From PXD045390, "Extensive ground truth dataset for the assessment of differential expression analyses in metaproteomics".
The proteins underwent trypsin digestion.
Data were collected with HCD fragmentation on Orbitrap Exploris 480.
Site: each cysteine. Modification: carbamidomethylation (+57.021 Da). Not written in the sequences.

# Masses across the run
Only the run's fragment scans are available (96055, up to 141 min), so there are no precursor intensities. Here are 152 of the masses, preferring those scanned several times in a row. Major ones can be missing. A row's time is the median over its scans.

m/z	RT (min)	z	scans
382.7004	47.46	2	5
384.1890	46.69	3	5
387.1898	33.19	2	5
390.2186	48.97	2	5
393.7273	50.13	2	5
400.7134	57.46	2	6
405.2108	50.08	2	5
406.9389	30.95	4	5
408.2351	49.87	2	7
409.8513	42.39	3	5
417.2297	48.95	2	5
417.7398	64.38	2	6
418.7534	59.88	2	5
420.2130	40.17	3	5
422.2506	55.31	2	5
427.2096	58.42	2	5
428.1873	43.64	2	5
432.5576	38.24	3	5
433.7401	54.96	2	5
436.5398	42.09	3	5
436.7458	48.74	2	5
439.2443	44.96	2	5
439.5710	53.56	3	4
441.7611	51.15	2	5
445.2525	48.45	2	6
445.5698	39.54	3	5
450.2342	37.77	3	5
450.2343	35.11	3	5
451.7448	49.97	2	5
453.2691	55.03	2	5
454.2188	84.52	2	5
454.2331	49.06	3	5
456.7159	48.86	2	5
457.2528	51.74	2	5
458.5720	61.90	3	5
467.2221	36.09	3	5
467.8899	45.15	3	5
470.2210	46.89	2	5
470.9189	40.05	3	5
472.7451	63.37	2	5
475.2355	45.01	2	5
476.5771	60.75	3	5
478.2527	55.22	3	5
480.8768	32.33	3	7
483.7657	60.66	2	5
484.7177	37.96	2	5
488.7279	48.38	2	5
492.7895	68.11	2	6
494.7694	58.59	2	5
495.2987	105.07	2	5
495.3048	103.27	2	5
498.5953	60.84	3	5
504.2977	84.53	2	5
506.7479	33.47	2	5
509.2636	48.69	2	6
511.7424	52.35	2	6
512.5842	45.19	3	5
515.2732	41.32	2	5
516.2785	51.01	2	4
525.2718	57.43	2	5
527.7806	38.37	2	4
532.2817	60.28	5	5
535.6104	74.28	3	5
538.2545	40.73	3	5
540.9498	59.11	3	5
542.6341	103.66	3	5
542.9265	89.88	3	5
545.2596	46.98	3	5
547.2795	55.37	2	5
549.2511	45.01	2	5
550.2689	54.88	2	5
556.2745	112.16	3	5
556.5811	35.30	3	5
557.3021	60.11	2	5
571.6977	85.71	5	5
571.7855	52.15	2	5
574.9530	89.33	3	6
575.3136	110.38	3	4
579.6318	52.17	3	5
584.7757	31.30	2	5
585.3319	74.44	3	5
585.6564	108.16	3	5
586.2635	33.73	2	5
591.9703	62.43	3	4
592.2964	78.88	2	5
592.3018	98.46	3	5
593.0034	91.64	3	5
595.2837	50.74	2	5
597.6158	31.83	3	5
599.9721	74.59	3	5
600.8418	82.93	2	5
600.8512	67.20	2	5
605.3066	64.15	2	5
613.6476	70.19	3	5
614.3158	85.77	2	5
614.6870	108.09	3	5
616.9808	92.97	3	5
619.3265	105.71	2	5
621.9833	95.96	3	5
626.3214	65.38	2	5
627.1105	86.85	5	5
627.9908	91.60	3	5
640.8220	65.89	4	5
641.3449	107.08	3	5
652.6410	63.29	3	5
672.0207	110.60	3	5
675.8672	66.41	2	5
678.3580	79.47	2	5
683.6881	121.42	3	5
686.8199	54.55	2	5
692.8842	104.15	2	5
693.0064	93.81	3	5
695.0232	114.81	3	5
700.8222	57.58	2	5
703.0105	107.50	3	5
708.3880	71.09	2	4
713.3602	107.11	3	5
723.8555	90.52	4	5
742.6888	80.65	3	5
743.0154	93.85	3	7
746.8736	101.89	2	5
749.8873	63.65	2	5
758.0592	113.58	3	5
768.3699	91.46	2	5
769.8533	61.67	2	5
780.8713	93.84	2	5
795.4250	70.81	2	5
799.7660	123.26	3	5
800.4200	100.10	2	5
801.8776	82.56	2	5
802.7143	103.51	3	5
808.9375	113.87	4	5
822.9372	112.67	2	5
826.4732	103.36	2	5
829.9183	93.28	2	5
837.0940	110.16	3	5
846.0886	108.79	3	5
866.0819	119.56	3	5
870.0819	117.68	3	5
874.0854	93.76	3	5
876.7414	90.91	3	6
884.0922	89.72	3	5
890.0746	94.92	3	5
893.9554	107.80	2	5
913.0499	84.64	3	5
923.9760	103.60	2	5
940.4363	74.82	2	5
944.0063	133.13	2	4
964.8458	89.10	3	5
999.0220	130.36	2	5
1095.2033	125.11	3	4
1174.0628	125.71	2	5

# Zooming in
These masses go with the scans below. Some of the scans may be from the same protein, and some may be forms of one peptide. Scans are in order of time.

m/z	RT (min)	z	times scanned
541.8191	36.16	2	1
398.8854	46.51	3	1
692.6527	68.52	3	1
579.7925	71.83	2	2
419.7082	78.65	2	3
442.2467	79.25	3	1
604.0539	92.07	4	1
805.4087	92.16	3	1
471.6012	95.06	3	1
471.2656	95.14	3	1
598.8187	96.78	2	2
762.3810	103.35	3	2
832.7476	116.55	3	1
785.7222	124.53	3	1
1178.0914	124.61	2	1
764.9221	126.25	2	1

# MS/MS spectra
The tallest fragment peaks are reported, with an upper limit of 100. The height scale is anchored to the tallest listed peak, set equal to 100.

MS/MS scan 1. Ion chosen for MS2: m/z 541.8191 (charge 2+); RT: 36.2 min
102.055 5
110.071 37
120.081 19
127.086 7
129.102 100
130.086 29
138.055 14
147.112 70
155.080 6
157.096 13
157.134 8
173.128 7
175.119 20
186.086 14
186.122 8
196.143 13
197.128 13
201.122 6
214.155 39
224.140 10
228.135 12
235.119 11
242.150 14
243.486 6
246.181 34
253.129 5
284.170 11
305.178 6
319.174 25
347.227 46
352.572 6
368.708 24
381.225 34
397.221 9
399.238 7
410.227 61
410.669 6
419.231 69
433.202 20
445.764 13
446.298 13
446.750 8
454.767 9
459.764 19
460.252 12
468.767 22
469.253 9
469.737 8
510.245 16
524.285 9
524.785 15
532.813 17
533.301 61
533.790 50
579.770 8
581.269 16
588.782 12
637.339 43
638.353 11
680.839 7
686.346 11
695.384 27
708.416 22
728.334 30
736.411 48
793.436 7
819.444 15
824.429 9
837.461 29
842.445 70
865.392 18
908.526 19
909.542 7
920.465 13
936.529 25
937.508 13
Putative IDs:
#1 RLETHVTVK	0.98
Assigned peaks:
102.055	imm. E
110.071	imm. H
129.102	y1-18
130.086	y1-17
147.112	y1
173.128	internal VT-28
201.122	internal VT
246.181	y2
319.174	b5^2
347.227	y3
368.708	b6^2
381.225	b3-18
399.238	b3
410.227	b7-18^2
419.231	b7^2
446.298	y4
454.767	y8-18^2
459.764	b8-18^2
460.252	b8-17^2
468.767	b8^2
532.813	precursor-18^2
533.301	precursor-17^2
637.339	b5
708.416	a6
736.411	b6
819.444	b7-18
837.461	b7
908.526	y8-18
936.529	b8

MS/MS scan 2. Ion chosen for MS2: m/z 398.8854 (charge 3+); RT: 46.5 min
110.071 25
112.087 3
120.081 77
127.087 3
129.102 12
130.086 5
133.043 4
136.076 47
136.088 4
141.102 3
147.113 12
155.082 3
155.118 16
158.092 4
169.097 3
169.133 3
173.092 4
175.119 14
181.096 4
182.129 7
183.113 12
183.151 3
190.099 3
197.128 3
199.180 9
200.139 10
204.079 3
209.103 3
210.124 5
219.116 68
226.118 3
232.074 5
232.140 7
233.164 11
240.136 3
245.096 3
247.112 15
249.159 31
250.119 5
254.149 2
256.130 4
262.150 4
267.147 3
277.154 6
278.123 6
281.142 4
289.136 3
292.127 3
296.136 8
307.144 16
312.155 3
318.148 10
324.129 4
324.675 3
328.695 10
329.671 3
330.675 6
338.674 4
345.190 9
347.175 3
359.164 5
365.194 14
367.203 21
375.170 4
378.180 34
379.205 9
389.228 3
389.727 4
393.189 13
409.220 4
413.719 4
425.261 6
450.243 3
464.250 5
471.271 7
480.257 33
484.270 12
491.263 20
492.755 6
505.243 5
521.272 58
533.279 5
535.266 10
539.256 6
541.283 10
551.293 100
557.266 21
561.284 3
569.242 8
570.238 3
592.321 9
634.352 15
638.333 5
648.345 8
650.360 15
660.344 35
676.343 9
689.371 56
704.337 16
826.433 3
Putative IDs:
#1 LPSAHPAAQFR	0.99
Assigned peaks:
110.071	imm. H
112.087	imm. R-17
120.081	imm. F
158.092	y1-17
175.119	y1
183.151	a2
345.190	y6^2
413.719	y7^2
450.243	y3
492.755	y9^2
541.283	y10^2
592.321	y5
689.371	y6
826.433	y7
Probably mixed in: SDRPTFIACK/3 at m/z 398.87, with y1 147.113, y2 307.144, y3 378.180, y4 491.263, b5 557.266, y5 638.333, b6 704.337

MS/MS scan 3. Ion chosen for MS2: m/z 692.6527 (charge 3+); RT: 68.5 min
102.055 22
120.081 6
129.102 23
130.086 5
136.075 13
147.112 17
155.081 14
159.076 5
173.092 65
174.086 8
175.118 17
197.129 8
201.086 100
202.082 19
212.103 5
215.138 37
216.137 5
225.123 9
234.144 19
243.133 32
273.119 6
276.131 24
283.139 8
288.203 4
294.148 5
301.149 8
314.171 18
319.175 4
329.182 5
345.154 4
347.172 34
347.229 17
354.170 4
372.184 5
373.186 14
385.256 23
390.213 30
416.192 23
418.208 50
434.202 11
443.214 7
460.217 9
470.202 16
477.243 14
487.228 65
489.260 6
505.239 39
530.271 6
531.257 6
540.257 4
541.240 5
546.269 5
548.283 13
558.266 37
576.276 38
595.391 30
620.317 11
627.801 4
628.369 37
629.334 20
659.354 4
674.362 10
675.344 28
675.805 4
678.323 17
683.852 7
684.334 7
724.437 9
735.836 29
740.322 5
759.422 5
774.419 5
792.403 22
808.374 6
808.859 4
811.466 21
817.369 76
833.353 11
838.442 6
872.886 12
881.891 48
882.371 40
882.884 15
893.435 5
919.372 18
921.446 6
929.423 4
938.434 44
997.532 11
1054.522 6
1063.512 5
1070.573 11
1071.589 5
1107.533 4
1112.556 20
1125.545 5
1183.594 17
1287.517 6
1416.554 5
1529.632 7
Putative IDs:
#1 AELEYDTEATDRGYDLSK	0.99
Assigned peaks:
102.055	imm. E
129.102	y1-18
130.086	y1-17
136.075	imm. Y
147.112	y1
173.092	a2
201.086	b2
216.137	y2-18
234.144	y2
314.171	b3
347.229	y3
443.214	b4
477.243	y8^2
627.801	y11^2
678.323	y12^2
735.836	y13^2
808.859	y14-17^2
817.369	y14^2
838.442	y7
872.886	y15-18^2
881.891	y15^2
929.423	y16-18^2
938.434	y16^2
1054.522	y9
1107.533	y10-18
1125.545	y10
Probably mixed in: NSADDASEPIPLR/2 at m/z 692.84, with y1 175.118, b2 202.082, b3 273.119, y2 288.203, y3 385.256, y5 595.391, y6 724.437, y7 811.466, y9 997.532, y10 1112.556, y11 1183.594

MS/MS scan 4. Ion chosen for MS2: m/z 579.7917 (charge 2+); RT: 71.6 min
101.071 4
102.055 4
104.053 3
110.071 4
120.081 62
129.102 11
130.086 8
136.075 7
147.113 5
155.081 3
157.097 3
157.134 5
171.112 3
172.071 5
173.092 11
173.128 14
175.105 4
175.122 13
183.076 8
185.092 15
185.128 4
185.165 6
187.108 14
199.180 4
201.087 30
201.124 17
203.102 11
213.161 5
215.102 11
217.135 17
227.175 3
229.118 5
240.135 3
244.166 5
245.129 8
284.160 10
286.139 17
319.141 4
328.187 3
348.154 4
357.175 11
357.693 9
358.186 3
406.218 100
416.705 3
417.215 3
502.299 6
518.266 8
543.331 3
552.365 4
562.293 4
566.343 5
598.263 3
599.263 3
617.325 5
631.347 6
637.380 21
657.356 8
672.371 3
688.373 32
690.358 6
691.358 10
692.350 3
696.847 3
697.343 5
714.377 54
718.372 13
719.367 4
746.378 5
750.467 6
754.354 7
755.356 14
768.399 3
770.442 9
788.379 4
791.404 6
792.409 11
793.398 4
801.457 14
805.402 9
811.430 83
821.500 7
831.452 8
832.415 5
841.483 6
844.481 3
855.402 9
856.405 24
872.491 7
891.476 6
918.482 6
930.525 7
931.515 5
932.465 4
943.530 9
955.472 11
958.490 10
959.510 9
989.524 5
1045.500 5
Putative IDs:
#1 EAFPPDEVVR	0.99
Assigned peaks:
102.055	a1
120.081	imm. F
173.092	a2
183.076	b2-18
201.087	b2
328.187	internal EVV
348.154	b3
357.693	y6^2
406.218	y7^2
502.299	y4
617.325	y5
714.377	y6
811.430	y7
958.490	y8
Probably mixed in: DVAALGITNQR/2 at m/z 579.32, with b2 215.102, b3 286.139, b4 357.175, y4 518.266, y5 631.347, y6 688.373, y7 801.457, y8 872.491, y9 943.530

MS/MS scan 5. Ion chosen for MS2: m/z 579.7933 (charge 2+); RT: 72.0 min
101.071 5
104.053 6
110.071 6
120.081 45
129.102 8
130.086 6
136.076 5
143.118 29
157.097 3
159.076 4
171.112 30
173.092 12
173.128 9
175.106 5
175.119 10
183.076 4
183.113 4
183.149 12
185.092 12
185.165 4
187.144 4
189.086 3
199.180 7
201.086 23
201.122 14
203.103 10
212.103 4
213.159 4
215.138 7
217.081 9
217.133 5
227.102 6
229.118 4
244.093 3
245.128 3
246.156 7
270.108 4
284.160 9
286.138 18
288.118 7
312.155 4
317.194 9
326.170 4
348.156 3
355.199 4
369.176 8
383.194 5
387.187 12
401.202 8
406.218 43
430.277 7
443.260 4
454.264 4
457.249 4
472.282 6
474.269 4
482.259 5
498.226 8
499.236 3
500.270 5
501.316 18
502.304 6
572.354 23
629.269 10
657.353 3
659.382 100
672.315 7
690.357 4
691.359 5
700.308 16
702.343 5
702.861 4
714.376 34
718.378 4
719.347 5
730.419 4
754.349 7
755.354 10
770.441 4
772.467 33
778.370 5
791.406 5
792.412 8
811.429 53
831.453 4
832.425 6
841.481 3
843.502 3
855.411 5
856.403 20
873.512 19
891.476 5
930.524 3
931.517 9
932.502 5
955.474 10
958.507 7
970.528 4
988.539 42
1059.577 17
Same precursor as scan 4 and at about the same time. Recurring here: scan 4's b2, b3, y4, y6, y7, y7^2 and y8.
Putative IDs:
#1 EAFPPDEVVR	0.98
Assigned peaks:
120.081	imm. F
173.092	a2
175.119	y1
183.076	b2-18
201.086	b2
348.156	b3
406.218	y7^2
502.304	y4
714.376	y6
811.429	y7
958.507	y8
Probably mixed in: VADTLSAAIAAR/2 at m/z 579.83, with b2 171.112, y2 246.156, b3 286.138, y3 317.194, b4 387.187, y4 430.277, b5 500.270, y5 501.316, y6 572.354, y7 659.382, y8 772.467, y9 873.512, y10 988.539, y11 1059.577

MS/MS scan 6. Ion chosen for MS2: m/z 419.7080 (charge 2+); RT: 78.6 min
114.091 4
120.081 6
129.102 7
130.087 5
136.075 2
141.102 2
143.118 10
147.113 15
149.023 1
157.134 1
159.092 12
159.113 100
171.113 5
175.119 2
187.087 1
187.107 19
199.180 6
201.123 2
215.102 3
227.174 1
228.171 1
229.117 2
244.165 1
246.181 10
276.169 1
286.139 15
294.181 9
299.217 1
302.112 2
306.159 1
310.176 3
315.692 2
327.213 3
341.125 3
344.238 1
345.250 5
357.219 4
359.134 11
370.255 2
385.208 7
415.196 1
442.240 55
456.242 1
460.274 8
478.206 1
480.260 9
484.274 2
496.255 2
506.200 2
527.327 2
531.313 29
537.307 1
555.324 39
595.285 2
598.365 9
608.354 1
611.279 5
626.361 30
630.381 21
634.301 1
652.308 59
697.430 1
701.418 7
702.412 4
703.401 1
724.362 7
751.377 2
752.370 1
Putative IDs:
#1 SVGDWFK	0.99
Assigned peaks:
120.081	imm. F
129.102	y1-18
130.087	y1-17
147.113	y1
159.092	imm. W
159.113	a2
187.107	b2
276.169	y2-18
294.181	y2
302.112	internal DW
359.134	internal GDW
480.260	y3
506.200	internal GDWF
595.285	y4
634.301	y5-18
652.308	y5
751.377	y6

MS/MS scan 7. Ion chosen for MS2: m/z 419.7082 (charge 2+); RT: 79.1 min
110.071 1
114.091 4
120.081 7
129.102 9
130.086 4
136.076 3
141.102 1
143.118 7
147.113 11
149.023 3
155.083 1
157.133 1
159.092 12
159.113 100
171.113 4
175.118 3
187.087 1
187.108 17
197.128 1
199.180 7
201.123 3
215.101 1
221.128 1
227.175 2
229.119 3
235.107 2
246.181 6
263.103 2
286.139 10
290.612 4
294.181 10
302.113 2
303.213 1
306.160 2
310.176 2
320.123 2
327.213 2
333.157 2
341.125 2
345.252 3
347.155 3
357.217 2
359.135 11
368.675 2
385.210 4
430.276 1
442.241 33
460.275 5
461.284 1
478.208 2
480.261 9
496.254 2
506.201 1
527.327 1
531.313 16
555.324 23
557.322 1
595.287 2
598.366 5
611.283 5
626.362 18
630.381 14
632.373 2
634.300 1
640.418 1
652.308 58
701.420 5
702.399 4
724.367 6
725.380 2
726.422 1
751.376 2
Same precursor as scan 6 and at about the same time. Shared peaks include scan 6's b2, y1, y2, y3, y4, y5 and y6.
Putative IDs:
#1 SVGDWFK	0.99
Assigned peaks:
120.081	imm. F
129.102	y1-18
130.086	y1-17
147.113	y1
159.092	imm. W
159.113	a2
187.108	b2
294.181	y2
302.113	internal DW
359.135	internal GDW
480.261	y3
506.201	internal GDWF
595.287	y4
634.300	y5-18
652.308	y5
751.376	y6

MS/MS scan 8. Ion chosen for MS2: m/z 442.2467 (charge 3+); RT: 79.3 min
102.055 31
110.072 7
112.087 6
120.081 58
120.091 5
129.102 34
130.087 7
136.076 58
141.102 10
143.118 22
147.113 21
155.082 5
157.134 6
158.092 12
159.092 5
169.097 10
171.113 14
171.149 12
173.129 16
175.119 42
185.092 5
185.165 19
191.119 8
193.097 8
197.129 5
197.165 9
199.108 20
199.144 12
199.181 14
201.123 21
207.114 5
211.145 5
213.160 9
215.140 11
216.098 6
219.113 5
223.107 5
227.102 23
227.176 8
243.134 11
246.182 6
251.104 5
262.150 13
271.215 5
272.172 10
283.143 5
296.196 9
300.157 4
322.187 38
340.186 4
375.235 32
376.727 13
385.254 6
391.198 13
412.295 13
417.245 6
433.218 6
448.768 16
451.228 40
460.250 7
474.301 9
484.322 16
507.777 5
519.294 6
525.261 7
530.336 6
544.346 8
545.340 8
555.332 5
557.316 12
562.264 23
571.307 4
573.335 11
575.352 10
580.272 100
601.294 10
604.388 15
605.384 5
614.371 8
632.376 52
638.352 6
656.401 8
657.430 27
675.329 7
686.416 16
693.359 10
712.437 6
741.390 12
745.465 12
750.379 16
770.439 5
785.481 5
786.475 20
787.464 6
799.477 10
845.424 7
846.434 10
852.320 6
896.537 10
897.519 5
Putative IDs:
#1 KILGYGLEEFR	0.99
Assigned peaks:
102.055	imm. E
112.087	imm. R-17
120.081	imm. F
136.076	imm. Y
158.092	y1-17
175.119	y1
300.157	internal GLE
322.187	y2
391.198	internal LGYG
412.295	b4
433.218	y3-18
451.228	y3
562.264	y4-18
575.352	b5
580.272	y4
614.371	b6-18
632.376	b6
693.359	y5
745.465	b7
750.379	y6

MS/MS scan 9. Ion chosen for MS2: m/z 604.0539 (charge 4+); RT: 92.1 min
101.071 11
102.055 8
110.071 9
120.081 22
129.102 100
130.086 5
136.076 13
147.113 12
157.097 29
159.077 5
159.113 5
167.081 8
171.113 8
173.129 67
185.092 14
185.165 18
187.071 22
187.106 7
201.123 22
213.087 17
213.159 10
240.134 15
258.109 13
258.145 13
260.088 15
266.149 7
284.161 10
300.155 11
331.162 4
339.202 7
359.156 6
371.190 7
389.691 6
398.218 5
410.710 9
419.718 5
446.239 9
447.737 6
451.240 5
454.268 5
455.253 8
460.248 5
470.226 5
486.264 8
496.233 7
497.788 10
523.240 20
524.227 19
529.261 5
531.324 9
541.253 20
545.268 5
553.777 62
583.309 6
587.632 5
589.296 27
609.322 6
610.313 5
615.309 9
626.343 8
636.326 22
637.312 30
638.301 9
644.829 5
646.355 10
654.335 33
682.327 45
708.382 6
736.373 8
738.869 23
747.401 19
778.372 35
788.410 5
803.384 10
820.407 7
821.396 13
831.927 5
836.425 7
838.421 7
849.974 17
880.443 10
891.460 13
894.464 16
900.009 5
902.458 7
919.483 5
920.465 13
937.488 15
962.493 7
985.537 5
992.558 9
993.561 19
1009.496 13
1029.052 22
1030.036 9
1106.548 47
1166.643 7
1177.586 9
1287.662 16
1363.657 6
Putative IDs:
#1 QQFHIPSVLGEAPDFTDQQKK	0.90
Assigned peaks:
101.071	a1
102.055	imm. E
110.071	imm. H
120.081	imm. F
129.102	y1-18
130.086	y1-17
147.113	y1
159.077	internal GE-28
159.113	internal SV-28
167.081	internal PS-18
171.113	internal LG
185.092	internal PS
185.165	internal VL-28
187.071	internal GE
187.106	internal SV
213.087	internal PD
213.159	internal VL
258.109	internal GEA
266.149	internal PSV-18
284.161	internal PSV
300.155	internal LGE
371.190	internal LGEA
398.218	internal FHI
410.710	b7-18^2
419.718	b7^2
447.737	y7^2
454.268	internal PSVLG
460.248	b8-18^2
523.240	b4-18
524.227	b4-17
531.324	y4
541.253	b4
545.268	y9-17^2
553.777	y9^2
583.309	internal PSVLGE
589.296	y10^2
610.313	b11-17^2
626.343	a5
636.326	b5-18
637.312	b5-17
646.355	y5
654.335	b5
682.327	y12^2
738.869	y13^2
747.401	y6
788.410	y14^2
820.407	b7-18
821.396	b7-17
831.927	y15^2
838.421	b7
880.443	y16^2
894.464	y7
919.483	b8-18
920.465	b8-17
937.488	b8
1009.496	y8
1106.548	y9
1177.586	y10
1363.657	y12
Probably mixed in: GVTVSGDVGLIKPDIAIYETHTK/4 at m/z 604.08, with b2 157.097, b3 258.145, y4 486.264, y5 615.309, y6 778.372, y7 891.460, y8 962.493, y11 1287.662

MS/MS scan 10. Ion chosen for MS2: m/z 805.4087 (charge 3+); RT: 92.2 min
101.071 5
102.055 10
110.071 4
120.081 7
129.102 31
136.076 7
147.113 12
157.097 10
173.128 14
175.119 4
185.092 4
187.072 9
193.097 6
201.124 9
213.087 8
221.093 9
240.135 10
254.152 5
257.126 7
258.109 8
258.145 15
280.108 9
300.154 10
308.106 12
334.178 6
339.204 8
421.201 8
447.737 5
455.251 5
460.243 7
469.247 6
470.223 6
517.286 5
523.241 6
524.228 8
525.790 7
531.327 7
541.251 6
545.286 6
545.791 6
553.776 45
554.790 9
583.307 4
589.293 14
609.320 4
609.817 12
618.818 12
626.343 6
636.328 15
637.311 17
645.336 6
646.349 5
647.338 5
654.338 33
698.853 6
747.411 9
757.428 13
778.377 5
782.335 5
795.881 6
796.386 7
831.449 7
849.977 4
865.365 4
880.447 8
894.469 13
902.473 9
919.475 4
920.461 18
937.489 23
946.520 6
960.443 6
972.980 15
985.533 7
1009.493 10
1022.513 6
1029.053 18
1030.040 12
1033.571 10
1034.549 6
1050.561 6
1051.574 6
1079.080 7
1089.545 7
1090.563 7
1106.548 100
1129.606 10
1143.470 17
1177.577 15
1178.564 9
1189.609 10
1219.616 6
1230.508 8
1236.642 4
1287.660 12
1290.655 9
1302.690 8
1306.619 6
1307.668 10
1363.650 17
Putative IDs:
#1 QQFHIPSVLGEAPDFTDQQKK as its M+1 isotope	0.99
Assigned peaks:
101.071	a1
102.055	imm. E
110.071	imm. H
120.081	imm. F
129.102	y1-18
147.113	y1
157.097	internal PS-28
185.092	internal PS
187.072	internal GE
213.087	internal PD
257.126	b2
258.109	internal GEA
300.154	internal LGE
447.737	y7^2
460.243	b8-18^2
469.247	b8^2
517.286	b9-17^2
523.241	b4-18
524.228	b4-17
525.790	b9^2
531.327	y4
541.251	b4
545.286	b10-18^2
545.791	b10-17^2
553.776	y9^2
583.307	internal PSVLGE
589.293	y10^2
609.817	b11-18^2
618.818	b11^2
626.343	a5
636.328	b5-18
637.311	b5-17
645.336	b12-18^2
646.349	y5
654.338	b5
747.411	y6
880.447	y16^2
894.469	y7
919.475	b8-18
920.461	b8-17
937.489	b8
1009.493	y8
1050.561	b9
1090.563	b10-17
1106.548	y9
1177.577	y10
1219.616	b11-17
1236.642	b11
1290.655	b12-17
1306.619	y11
1307.668	b12
1363.650	y12

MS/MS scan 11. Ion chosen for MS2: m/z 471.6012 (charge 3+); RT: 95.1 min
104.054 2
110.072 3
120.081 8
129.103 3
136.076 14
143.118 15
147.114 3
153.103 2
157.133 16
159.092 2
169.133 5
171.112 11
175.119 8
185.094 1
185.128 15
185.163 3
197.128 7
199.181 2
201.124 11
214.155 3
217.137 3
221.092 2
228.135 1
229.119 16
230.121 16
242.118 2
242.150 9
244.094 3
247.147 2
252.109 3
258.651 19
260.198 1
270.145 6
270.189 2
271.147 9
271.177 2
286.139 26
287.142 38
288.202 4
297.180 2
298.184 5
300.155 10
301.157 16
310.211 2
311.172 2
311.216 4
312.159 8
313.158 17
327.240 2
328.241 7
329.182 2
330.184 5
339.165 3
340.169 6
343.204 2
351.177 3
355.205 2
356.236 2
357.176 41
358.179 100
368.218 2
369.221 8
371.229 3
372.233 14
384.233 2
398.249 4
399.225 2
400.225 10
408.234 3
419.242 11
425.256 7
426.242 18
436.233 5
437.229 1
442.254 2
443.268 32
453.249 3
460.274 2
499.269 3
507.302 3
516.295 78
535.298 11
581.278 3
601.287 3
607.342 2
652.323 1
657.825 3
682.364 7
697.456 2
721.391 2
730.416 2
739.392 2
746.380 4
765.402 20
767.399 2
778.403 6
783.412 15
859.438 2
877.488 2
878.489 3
Putative IDs:
#1 AINHVFTIPMLR as its M+1 isotope	0.99
Assigned peaks:
104.054	imm. M
110.072	imm. H
120.081	imm. F
157.133	a2
175.119	y1
185.128	b2
258.651	y4^2
271.177	a3
288.202	y2
351.177	internal NHV
408.234	a4
419.242	y3
436.233	b4
499.269	y4-17
507.302	a5
516.295	y4
535.298	b5
682.364	b6
765.402	b7-18
783.412	b7
877.488	y7
878.489	b8-18

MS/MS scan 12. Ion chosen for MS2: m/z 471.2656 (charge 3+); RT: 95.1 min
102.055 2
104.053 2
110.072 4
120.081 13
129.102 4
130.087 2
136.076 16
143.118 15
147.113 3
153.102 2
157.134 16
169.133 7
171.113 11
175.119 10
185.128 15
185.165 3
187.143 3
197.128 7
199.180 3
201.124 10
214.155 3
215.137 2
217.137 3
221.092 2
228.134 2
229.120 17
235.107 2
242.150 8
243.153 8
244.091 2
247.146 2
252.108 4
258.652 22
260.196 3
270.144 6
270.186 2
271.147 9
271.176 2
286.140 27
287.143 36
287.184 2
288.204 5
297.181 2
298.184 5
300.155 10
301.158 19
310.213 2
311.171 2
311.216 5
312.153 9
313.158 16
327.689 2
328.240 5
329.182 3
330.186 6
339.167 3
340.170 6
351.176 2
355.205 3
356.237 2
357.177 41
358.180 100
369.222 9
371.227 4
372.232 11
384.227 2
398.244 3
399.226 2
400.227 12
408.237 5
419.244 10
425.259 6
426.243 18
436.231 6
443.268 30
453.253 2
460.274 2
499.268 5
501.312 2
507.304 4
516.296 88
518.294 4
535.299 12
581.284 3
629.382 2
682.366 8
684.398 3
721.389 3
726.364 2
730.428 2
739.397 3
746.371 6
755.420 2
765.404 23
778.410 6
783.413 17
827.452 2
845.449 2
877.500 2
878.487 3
Putative IDs:
#1 AINHVFTIPMLR	0.99
Assigned peaks:
104.053	imm. M
110.072	imm. H
120.081	imm. F
157.134	a2
175.119	y1
185.128	b2
258.652	y4^2
271.176	a3
288.204	y2
351.176	internal NHV
408.237	a4
419.244	y3
436.231	b4
499.268	y4-17
507.304	a5
516.296	y4
535.299	b5
629.382	y5
682.366	b6
730.428	y6
755.420	a7
765.404	b7-18
783.413	b7
877.500	y7
878.487	b8-18

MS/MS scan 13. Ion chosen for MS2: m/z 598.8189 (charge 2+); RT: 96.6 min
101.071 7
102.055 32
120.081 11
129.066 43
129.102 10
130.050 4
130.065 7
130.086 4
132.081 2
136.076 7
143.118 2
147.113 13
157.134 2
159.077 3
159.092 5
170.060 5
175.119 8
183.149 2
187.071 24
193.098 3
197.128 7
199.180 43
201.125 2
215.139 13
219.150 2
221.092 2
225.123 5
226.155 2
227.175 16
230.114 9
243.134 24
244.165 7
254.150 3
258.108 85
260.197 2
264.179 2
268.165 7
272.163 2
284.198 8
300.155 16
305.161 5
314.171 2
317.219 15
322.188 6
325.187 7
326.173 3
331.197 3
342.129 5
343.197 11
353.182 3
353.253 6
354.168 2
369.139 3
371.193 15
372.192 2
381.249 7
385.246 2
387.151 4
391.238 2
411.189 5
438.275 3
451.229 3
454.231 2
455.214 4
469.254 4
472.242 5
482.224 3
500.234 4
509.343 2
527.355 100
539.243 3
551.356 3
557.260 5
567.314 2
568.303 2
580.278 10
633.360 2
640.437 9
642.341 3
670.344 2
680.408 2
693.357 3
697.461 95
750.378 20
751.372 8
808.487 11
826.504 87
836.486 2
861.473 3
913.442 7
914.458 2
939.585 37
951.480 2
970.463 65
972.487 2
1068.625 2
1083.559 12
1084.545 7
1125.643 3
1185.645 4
Relative to scan 8, the neutral mass is about 128.10 Da lighter. The peaks in common include that scan's y1, y2, y3, y4, y5 and y6. Shifted by that mass: that scan's b4 to 284.198 (b3 here).
Putative IDs:
#1 ILGYGLEEFR	0.99
Assigned peaks:
102.055	imm. E
120.081	imm. F
136.076	imm. Y
175.119	y1
199.180	a2
227.175	b2
284.198	b3
300.155	internal GLE
305.161	y2-17
322.188	y2
451.229	y3
580.278	y4
693.357	y5
750.378	y6
913.442	y7
970.463	y8
Probably mixed in: AGELEGIPLGIK/2 at m/z 598.85, with b2 129.066, y1 147.113, b3 258.108, y2 260.197, y3 317.219, b4 371.193, b5 500.234, y5 527.355, b6 557.260, y6 640.437, b7 670.344, y7 697.461, y8 826.504, y9 939.585, y10 1068.625

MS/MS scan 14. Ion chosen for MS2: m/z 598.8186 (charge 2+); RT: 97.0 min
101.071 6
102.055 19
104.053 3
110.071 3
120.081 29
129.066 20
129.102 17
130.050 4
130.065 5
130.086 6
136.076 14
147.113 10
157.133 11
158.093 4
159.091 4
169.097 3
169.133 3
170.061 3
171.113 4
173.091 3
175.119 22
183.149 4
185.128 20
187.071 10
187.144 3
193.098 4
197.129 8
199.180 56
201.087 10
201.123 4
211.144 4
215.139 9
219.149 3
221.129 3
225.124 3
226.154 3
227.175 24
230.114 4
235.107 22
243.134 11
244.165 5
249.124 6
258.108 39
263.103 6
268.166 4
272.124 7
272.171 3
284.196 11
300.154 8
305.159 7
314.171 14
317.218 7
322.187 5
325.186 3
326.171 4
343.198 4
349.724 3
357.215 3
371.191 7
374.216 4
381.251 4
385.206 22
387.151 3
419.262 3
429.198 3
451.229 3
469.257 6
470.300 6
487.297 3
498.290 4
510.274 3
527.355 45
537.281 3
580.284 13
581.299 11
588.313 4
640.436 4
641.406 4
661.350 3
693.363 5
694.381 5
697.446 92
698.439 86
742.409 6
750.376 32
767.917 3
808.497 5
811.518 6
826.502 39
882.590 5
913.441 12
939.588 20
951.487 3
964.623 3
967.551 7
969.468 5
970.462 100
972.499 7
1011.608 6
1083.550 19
Same precursor as scan 13 and at about the same time. The peaks in common include scan 13's b3, y1, y2, y3, y5, y6, y7 and y8.
Putative IDs:
#1 ILGYGLEEFR	0.99
Assigned peaks:
102.055	imm. E
120.081	imm. F
136.076	imm. Y
158.093	y1-17
175.119	y1
199.180	a2
227.175	b2
284.196	b3
300.154	internal GLE
305.159	y2-17
322.187	y2
429.198	internal GLEE
451.229	y3
693.363	y5
750.376	y6
913.441	y7
970.462	y8
1083.550	y9
Probably mixed in: AGELEGIPLGIK/2 at m/z 598.85, with b2 129.066, y1 147.113, b3 258.108, y3 317.218, b4 371.191, y5 527.355, y6 640.436, y8 826.502, y9 939.588

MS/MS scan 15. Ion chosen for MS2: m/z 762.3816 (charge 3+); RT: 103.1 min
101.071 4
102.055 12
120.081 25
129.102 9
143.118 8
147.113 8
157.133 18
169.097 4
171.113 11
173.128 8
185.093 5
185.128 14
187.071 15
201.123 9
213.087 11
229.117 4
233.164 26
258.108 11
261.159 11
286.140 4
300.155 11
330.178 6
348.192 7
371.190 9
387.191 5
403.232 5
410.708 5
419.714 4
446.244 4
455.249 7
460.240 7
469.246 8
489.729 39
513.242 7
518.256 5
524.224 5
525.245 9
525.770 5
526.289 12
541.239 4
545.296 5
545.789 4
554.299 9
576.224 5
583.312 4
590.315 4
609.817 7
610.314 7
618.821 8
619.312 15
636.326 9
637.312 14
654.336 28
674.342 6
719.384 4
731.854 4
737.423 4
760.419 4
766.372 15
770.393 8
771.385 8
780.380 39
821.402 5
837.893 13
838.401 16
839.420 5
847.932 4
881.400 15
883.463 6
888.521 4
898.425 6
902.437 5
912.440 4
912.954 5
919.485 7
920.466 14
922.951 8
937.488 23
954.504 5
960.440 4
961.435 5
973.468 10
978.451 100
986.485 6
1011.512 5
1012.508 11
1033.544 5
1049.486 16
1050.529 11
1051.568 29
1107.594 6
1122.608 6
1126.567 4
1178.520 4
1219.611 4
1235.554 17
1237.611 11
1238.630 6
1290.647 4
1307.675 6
Against scan 9, the neutral mass is about 128.06 Da lighter. Recurring here: that scan's b5, b7^2, b8 and y1.
Putative IDs:
#1 QQFHIPSVLGEAPDFTDQQK	0.99
Assigned peaks:
101.071	a1
102.055	imm. E
120.081	imm. F
129.102	y1-18
143.118	internal LG-28
147.113	y1
169.097	internal AP
171.113	internal LG
185.093	internal PS
187.071	internal GE
213.087	internal PD
258.108	internal GEA
300.155	internal LGE
371.190	internal LGEA
403.232	y3
410.708	b7-18^2
419.714	b7^2
460.240	b8-18^2
469.246	b8^2
489.729	y8^2
518.256	y4
524.224	b4-17
525.245	y9^2
545.296	b10-18^2
545.789	b10-17^2
554.299	b10^2
609.817	b11-18^2
610.314	b11-17^2
618.821	b11^2
636.326	b5-18
637.312	b5-17
654.336	b5
766.372	y6
881.400	y7
919.485	b8-18
920.466	b8-17
937.488	b8
960.440	y8-18
978.451	y8
1033.544	b9-17
1049.486	y9
1107.594	b10
1219.611	b11-17
1235.554	y11
1290.647	b12-17
1307.675	b12
Probably mixed in: FLSLEEQSLDAPAITRPPHY/3 at m/z 762.06, with b2 261.159, b3 348.192, y4 513.242, b5 590.315, y6 770.393, y9 1051.568, y10 1122.608

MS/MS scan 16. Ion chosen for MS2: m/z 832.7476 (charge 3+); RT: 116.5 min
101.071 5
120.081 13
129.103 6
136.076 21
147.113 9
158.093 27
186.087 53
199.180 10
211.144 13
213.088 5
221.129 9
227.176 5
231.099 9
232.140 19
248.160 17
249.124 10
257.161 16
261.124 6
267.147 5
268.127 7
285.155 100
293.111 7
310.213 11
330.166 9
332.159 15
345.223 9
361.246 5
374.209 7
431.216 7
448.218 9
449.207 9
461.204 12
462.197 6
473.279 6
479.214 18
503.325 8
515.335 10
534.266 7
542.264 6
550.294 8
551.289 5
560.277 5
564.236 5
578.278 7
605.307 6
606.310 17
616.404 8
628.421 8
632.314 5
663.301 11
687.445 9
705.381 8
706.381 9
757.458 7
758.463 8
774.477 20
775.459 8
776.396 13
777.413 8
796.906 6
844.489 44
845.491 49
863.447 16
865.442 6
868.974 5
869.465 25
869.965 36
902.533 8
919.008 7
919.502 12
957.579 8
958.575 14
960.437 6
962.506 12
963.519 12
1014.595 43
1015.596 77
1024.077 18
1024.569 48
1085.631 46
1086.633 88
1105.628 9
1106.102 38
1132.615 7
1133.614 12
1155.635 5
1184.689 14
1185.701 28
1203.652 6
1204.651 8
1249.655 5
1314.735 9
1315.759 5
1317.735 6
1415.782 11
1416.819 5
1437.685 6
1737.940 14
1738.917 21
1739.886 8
Putative IDs:
#1 YGLDDVIDQSSTNANQSALAAITK as its M+1 isotope	0.80
Assigned peaks:
101.071	imm. Q
129.103	y1-18
136.076	imm. Y
147.113	y1
248.160	y2
361.246	y3
449.207	b4
503.325	y5
564.236	b5
616.404	y6
663.301	b6
687.445	y7
757.458	y8-17
758.463	y8-17 M+1
774.477	y8
776.396	b7
902.533	y9

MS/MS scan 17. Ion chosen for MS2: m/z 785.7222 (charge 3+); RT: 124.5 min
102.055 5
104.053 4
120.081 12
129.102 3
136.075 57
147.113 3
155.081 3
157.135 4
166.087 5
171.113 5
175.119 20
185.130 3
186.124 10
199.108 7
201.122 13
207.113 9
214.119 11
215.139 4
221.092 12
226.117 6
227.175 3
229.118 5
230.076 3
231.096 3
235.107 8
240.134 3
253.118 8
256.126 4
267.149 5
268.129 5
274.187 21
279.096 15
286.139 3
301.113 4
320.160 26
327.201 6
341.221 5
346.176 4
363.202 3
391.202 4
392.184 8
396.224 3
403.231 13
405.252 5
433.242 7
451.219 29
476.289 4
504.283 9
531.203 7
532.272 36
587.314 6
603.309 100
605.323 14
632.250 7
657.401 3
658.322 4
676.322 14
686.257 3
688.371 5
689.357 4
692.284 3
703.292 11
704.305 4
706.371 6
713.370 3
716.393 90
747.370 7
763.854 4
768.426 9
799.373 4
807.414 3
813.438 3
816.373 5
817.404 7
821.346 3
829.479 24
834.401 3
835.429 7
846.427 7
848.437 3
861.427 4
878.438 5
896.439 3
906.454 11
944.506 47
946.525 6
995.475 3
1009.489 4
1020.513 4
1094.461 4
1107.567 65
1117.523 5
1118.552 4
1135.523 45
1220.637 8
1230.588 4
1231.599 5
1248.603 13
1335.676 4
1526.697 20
Putative IDs:
#1 YGVIATTEANDIYDILAEEVR	0.90
Assigned peaks:
102.055	imm. E
136.075	imm. Y
157.135	internal IA-28
175.119	y1
185.130	internal IA
201.122	internal DI-28
221.092	b2
227.175	internal IL
229.118	internal DI
230.076	internal ND
231.096	internal TE
274.187	y2
279.096	internal YD
301.113	internal AND
320.160	b3
403.231	y3
405.252	a4
433.242	b4
476.289	a5
504.283	b5
532.272	y4
587.314	b6-18
603.309	y5
605.323	b6
688.371	b7-18
706.371	b7
716.393	y6
817.404	b8-18
829.479	y7
835.429	b8
906.454	b9
944.506	y8
1020.513	b10
1107.567	y9
1117.523	b11-18
1135.523	b11
1220.637	y10
1230.588	b12-18
1231.599	b12-17
1248.603	b12
1335.676	y11
1526.697	b14

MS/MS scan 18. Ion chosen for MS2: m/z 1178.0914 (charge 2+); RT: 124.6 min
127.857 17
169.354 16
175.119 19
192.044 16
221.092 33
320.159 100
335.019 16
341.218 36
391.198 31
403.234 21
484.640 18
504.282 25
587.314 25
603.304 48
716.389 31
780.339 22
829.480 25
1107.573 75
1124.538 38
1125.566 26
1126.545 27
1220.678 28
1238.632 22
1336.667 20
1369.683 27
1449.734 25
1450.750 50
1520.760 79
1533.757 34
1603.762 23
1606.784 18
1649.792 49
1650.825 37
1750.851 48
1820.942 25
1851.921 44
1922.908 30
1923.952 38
The same neutral mass as scan 17, at another charge and at about the same time. The peaks in common include scan 17's b3, b5, y1, y3, y5, y6, y7 and y9.
Putative IDs:
#1 YGVIATTEANDIYDILAEEVR	0.99
Assigned peaks:
175.119	y1
221.092	b2
320.159	b3
341.218	internal GVIA
403.234	y3
504.282	b5
587.314	b6-18
603.304	y5
716.389	y6
829.480	y7
1107.573	y9
1449.734	y12
1520.760	y13
1649.792	y14
1750.851	y15
1851.921	y16
1922.908	y17

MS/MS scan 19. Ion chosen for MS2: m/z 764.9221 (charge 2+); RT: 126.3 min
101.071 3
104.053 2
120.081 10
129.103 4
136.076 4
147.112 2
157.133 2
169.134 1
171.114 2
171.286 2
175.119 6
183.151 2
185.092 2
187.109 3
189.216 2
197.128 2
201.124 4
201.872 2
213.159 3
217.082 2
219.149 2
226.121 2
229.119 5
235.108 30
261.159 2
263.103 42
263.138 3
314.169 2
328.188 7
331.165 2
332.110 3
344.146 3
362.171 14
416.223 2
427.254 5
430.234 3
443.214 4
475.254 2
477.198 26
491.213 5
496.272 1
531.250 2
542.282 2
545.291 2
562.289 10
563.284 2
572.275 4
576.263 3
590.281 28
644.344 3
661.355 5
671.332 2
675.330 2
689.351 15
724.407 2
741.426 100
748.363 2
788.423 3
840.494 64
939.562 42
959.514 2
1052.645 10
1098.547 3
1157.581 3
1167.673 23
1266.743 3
Putative IDs:
#1 DFVDLVVPVLQER	0.99
Assigned peaks:
101.071	imm. Q
120.081	imm. F
169.134	internal VP-28
175.119	y1
197.128	internal VP
201.124	internal DL-28
213.159	internal LV
229.119	internal DL
235.108	a2
263.103	b2
328.188	internal VDL
362.171	b3
427.254	internal VDLV
475.254	internal FVDL
477.198	b4
562.289	a5
572.275	b5-18
590.281	b5
661.355	a6
689.351	b6
741.426	y6
788.423	b7
840.494	y7
939.562	y8
1052.645	y9
1167.673	y10
1266.743	y11

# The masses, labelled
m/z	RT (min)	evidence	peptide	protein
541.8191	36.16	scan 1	RLETHVTVK	Deoxygenase (Q7WYT3)
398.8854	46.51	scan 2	LPSAHPAAQFR	Desulfurization/monoxygenase (Q1M8E2)
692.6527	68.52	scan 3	AELEYDTEATDRGYDLSK	Deoxygenase (Q7WYT3)
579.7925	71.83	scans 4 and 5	EAFPPDEVVR	Deoxygenase (Q7WYT3)
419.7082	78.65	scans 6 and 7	SVGDWFK	Deoxygenase (Q7WYT3)
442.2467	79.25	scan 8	KILGYGLEEFR	Deoxygenase (Q7WYT3)
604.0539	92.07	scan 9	QQFHIPSVLGEAPDFTDQQKK	Deoxygenase (Q7WYT3)
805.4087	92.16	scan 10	QQFHIPSVLGEAPDFTDQQKK as its M+1 isotope	Deoxygenase (Q7WYT3)
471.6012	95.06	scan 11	AINHVFTIPMLR as its M+1 isotope	Deoxygenase (Q7WYT3)
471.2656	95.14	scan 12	AINHVFTIPMLR	Deoxygenase (Q7WYT3)
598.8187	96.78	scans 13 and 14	ILGYGLEEFR	Deoxygenase (Q7WYT3)
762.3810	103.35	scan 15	QQFHIPSVLGEAPDFTDQQK	Deoxygenase (Q7WYT3)
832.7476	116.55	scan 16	YGLDDVIDQSSTNANQSALAAITK as its M+1 isotope (uncertain)	Desulfurization/monoxygenase (Q1M8E2), if the peptide is right
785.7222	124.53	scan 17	YGVIATTEANDIYDILAEEVR	Deoxygenase (Q7WYT3)
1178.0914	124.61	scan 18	YGVIATTEANDIYDILAEEVR	Deoxygenase (Q7WYT3)
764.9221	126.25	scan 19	DFVDLVVPVLQER	Desulfurization/monoxygenase (Q1M8E2)

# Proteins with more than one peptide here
- Scans 1, 3, 4, 5, 6, 7, 8, 9, 10, 11, 12, 13, 14, 15, 17 and 18: 10 peptides of Deoxygenase (RL0802, Q7WYT3, Rhizobium johnstonii). These scans cover residues 7-27, 53-70, 173-191 and 217-266 of its 273 residues.
- Scans 2 and 19: 2 peptides of Desulfurization/monoxygenase (pRL90300, Q1M8E2, Rhizobium johnstonii). These scans cover residues 405-417 and 441-451 of its 452 residues. Scan 16 may belong here too.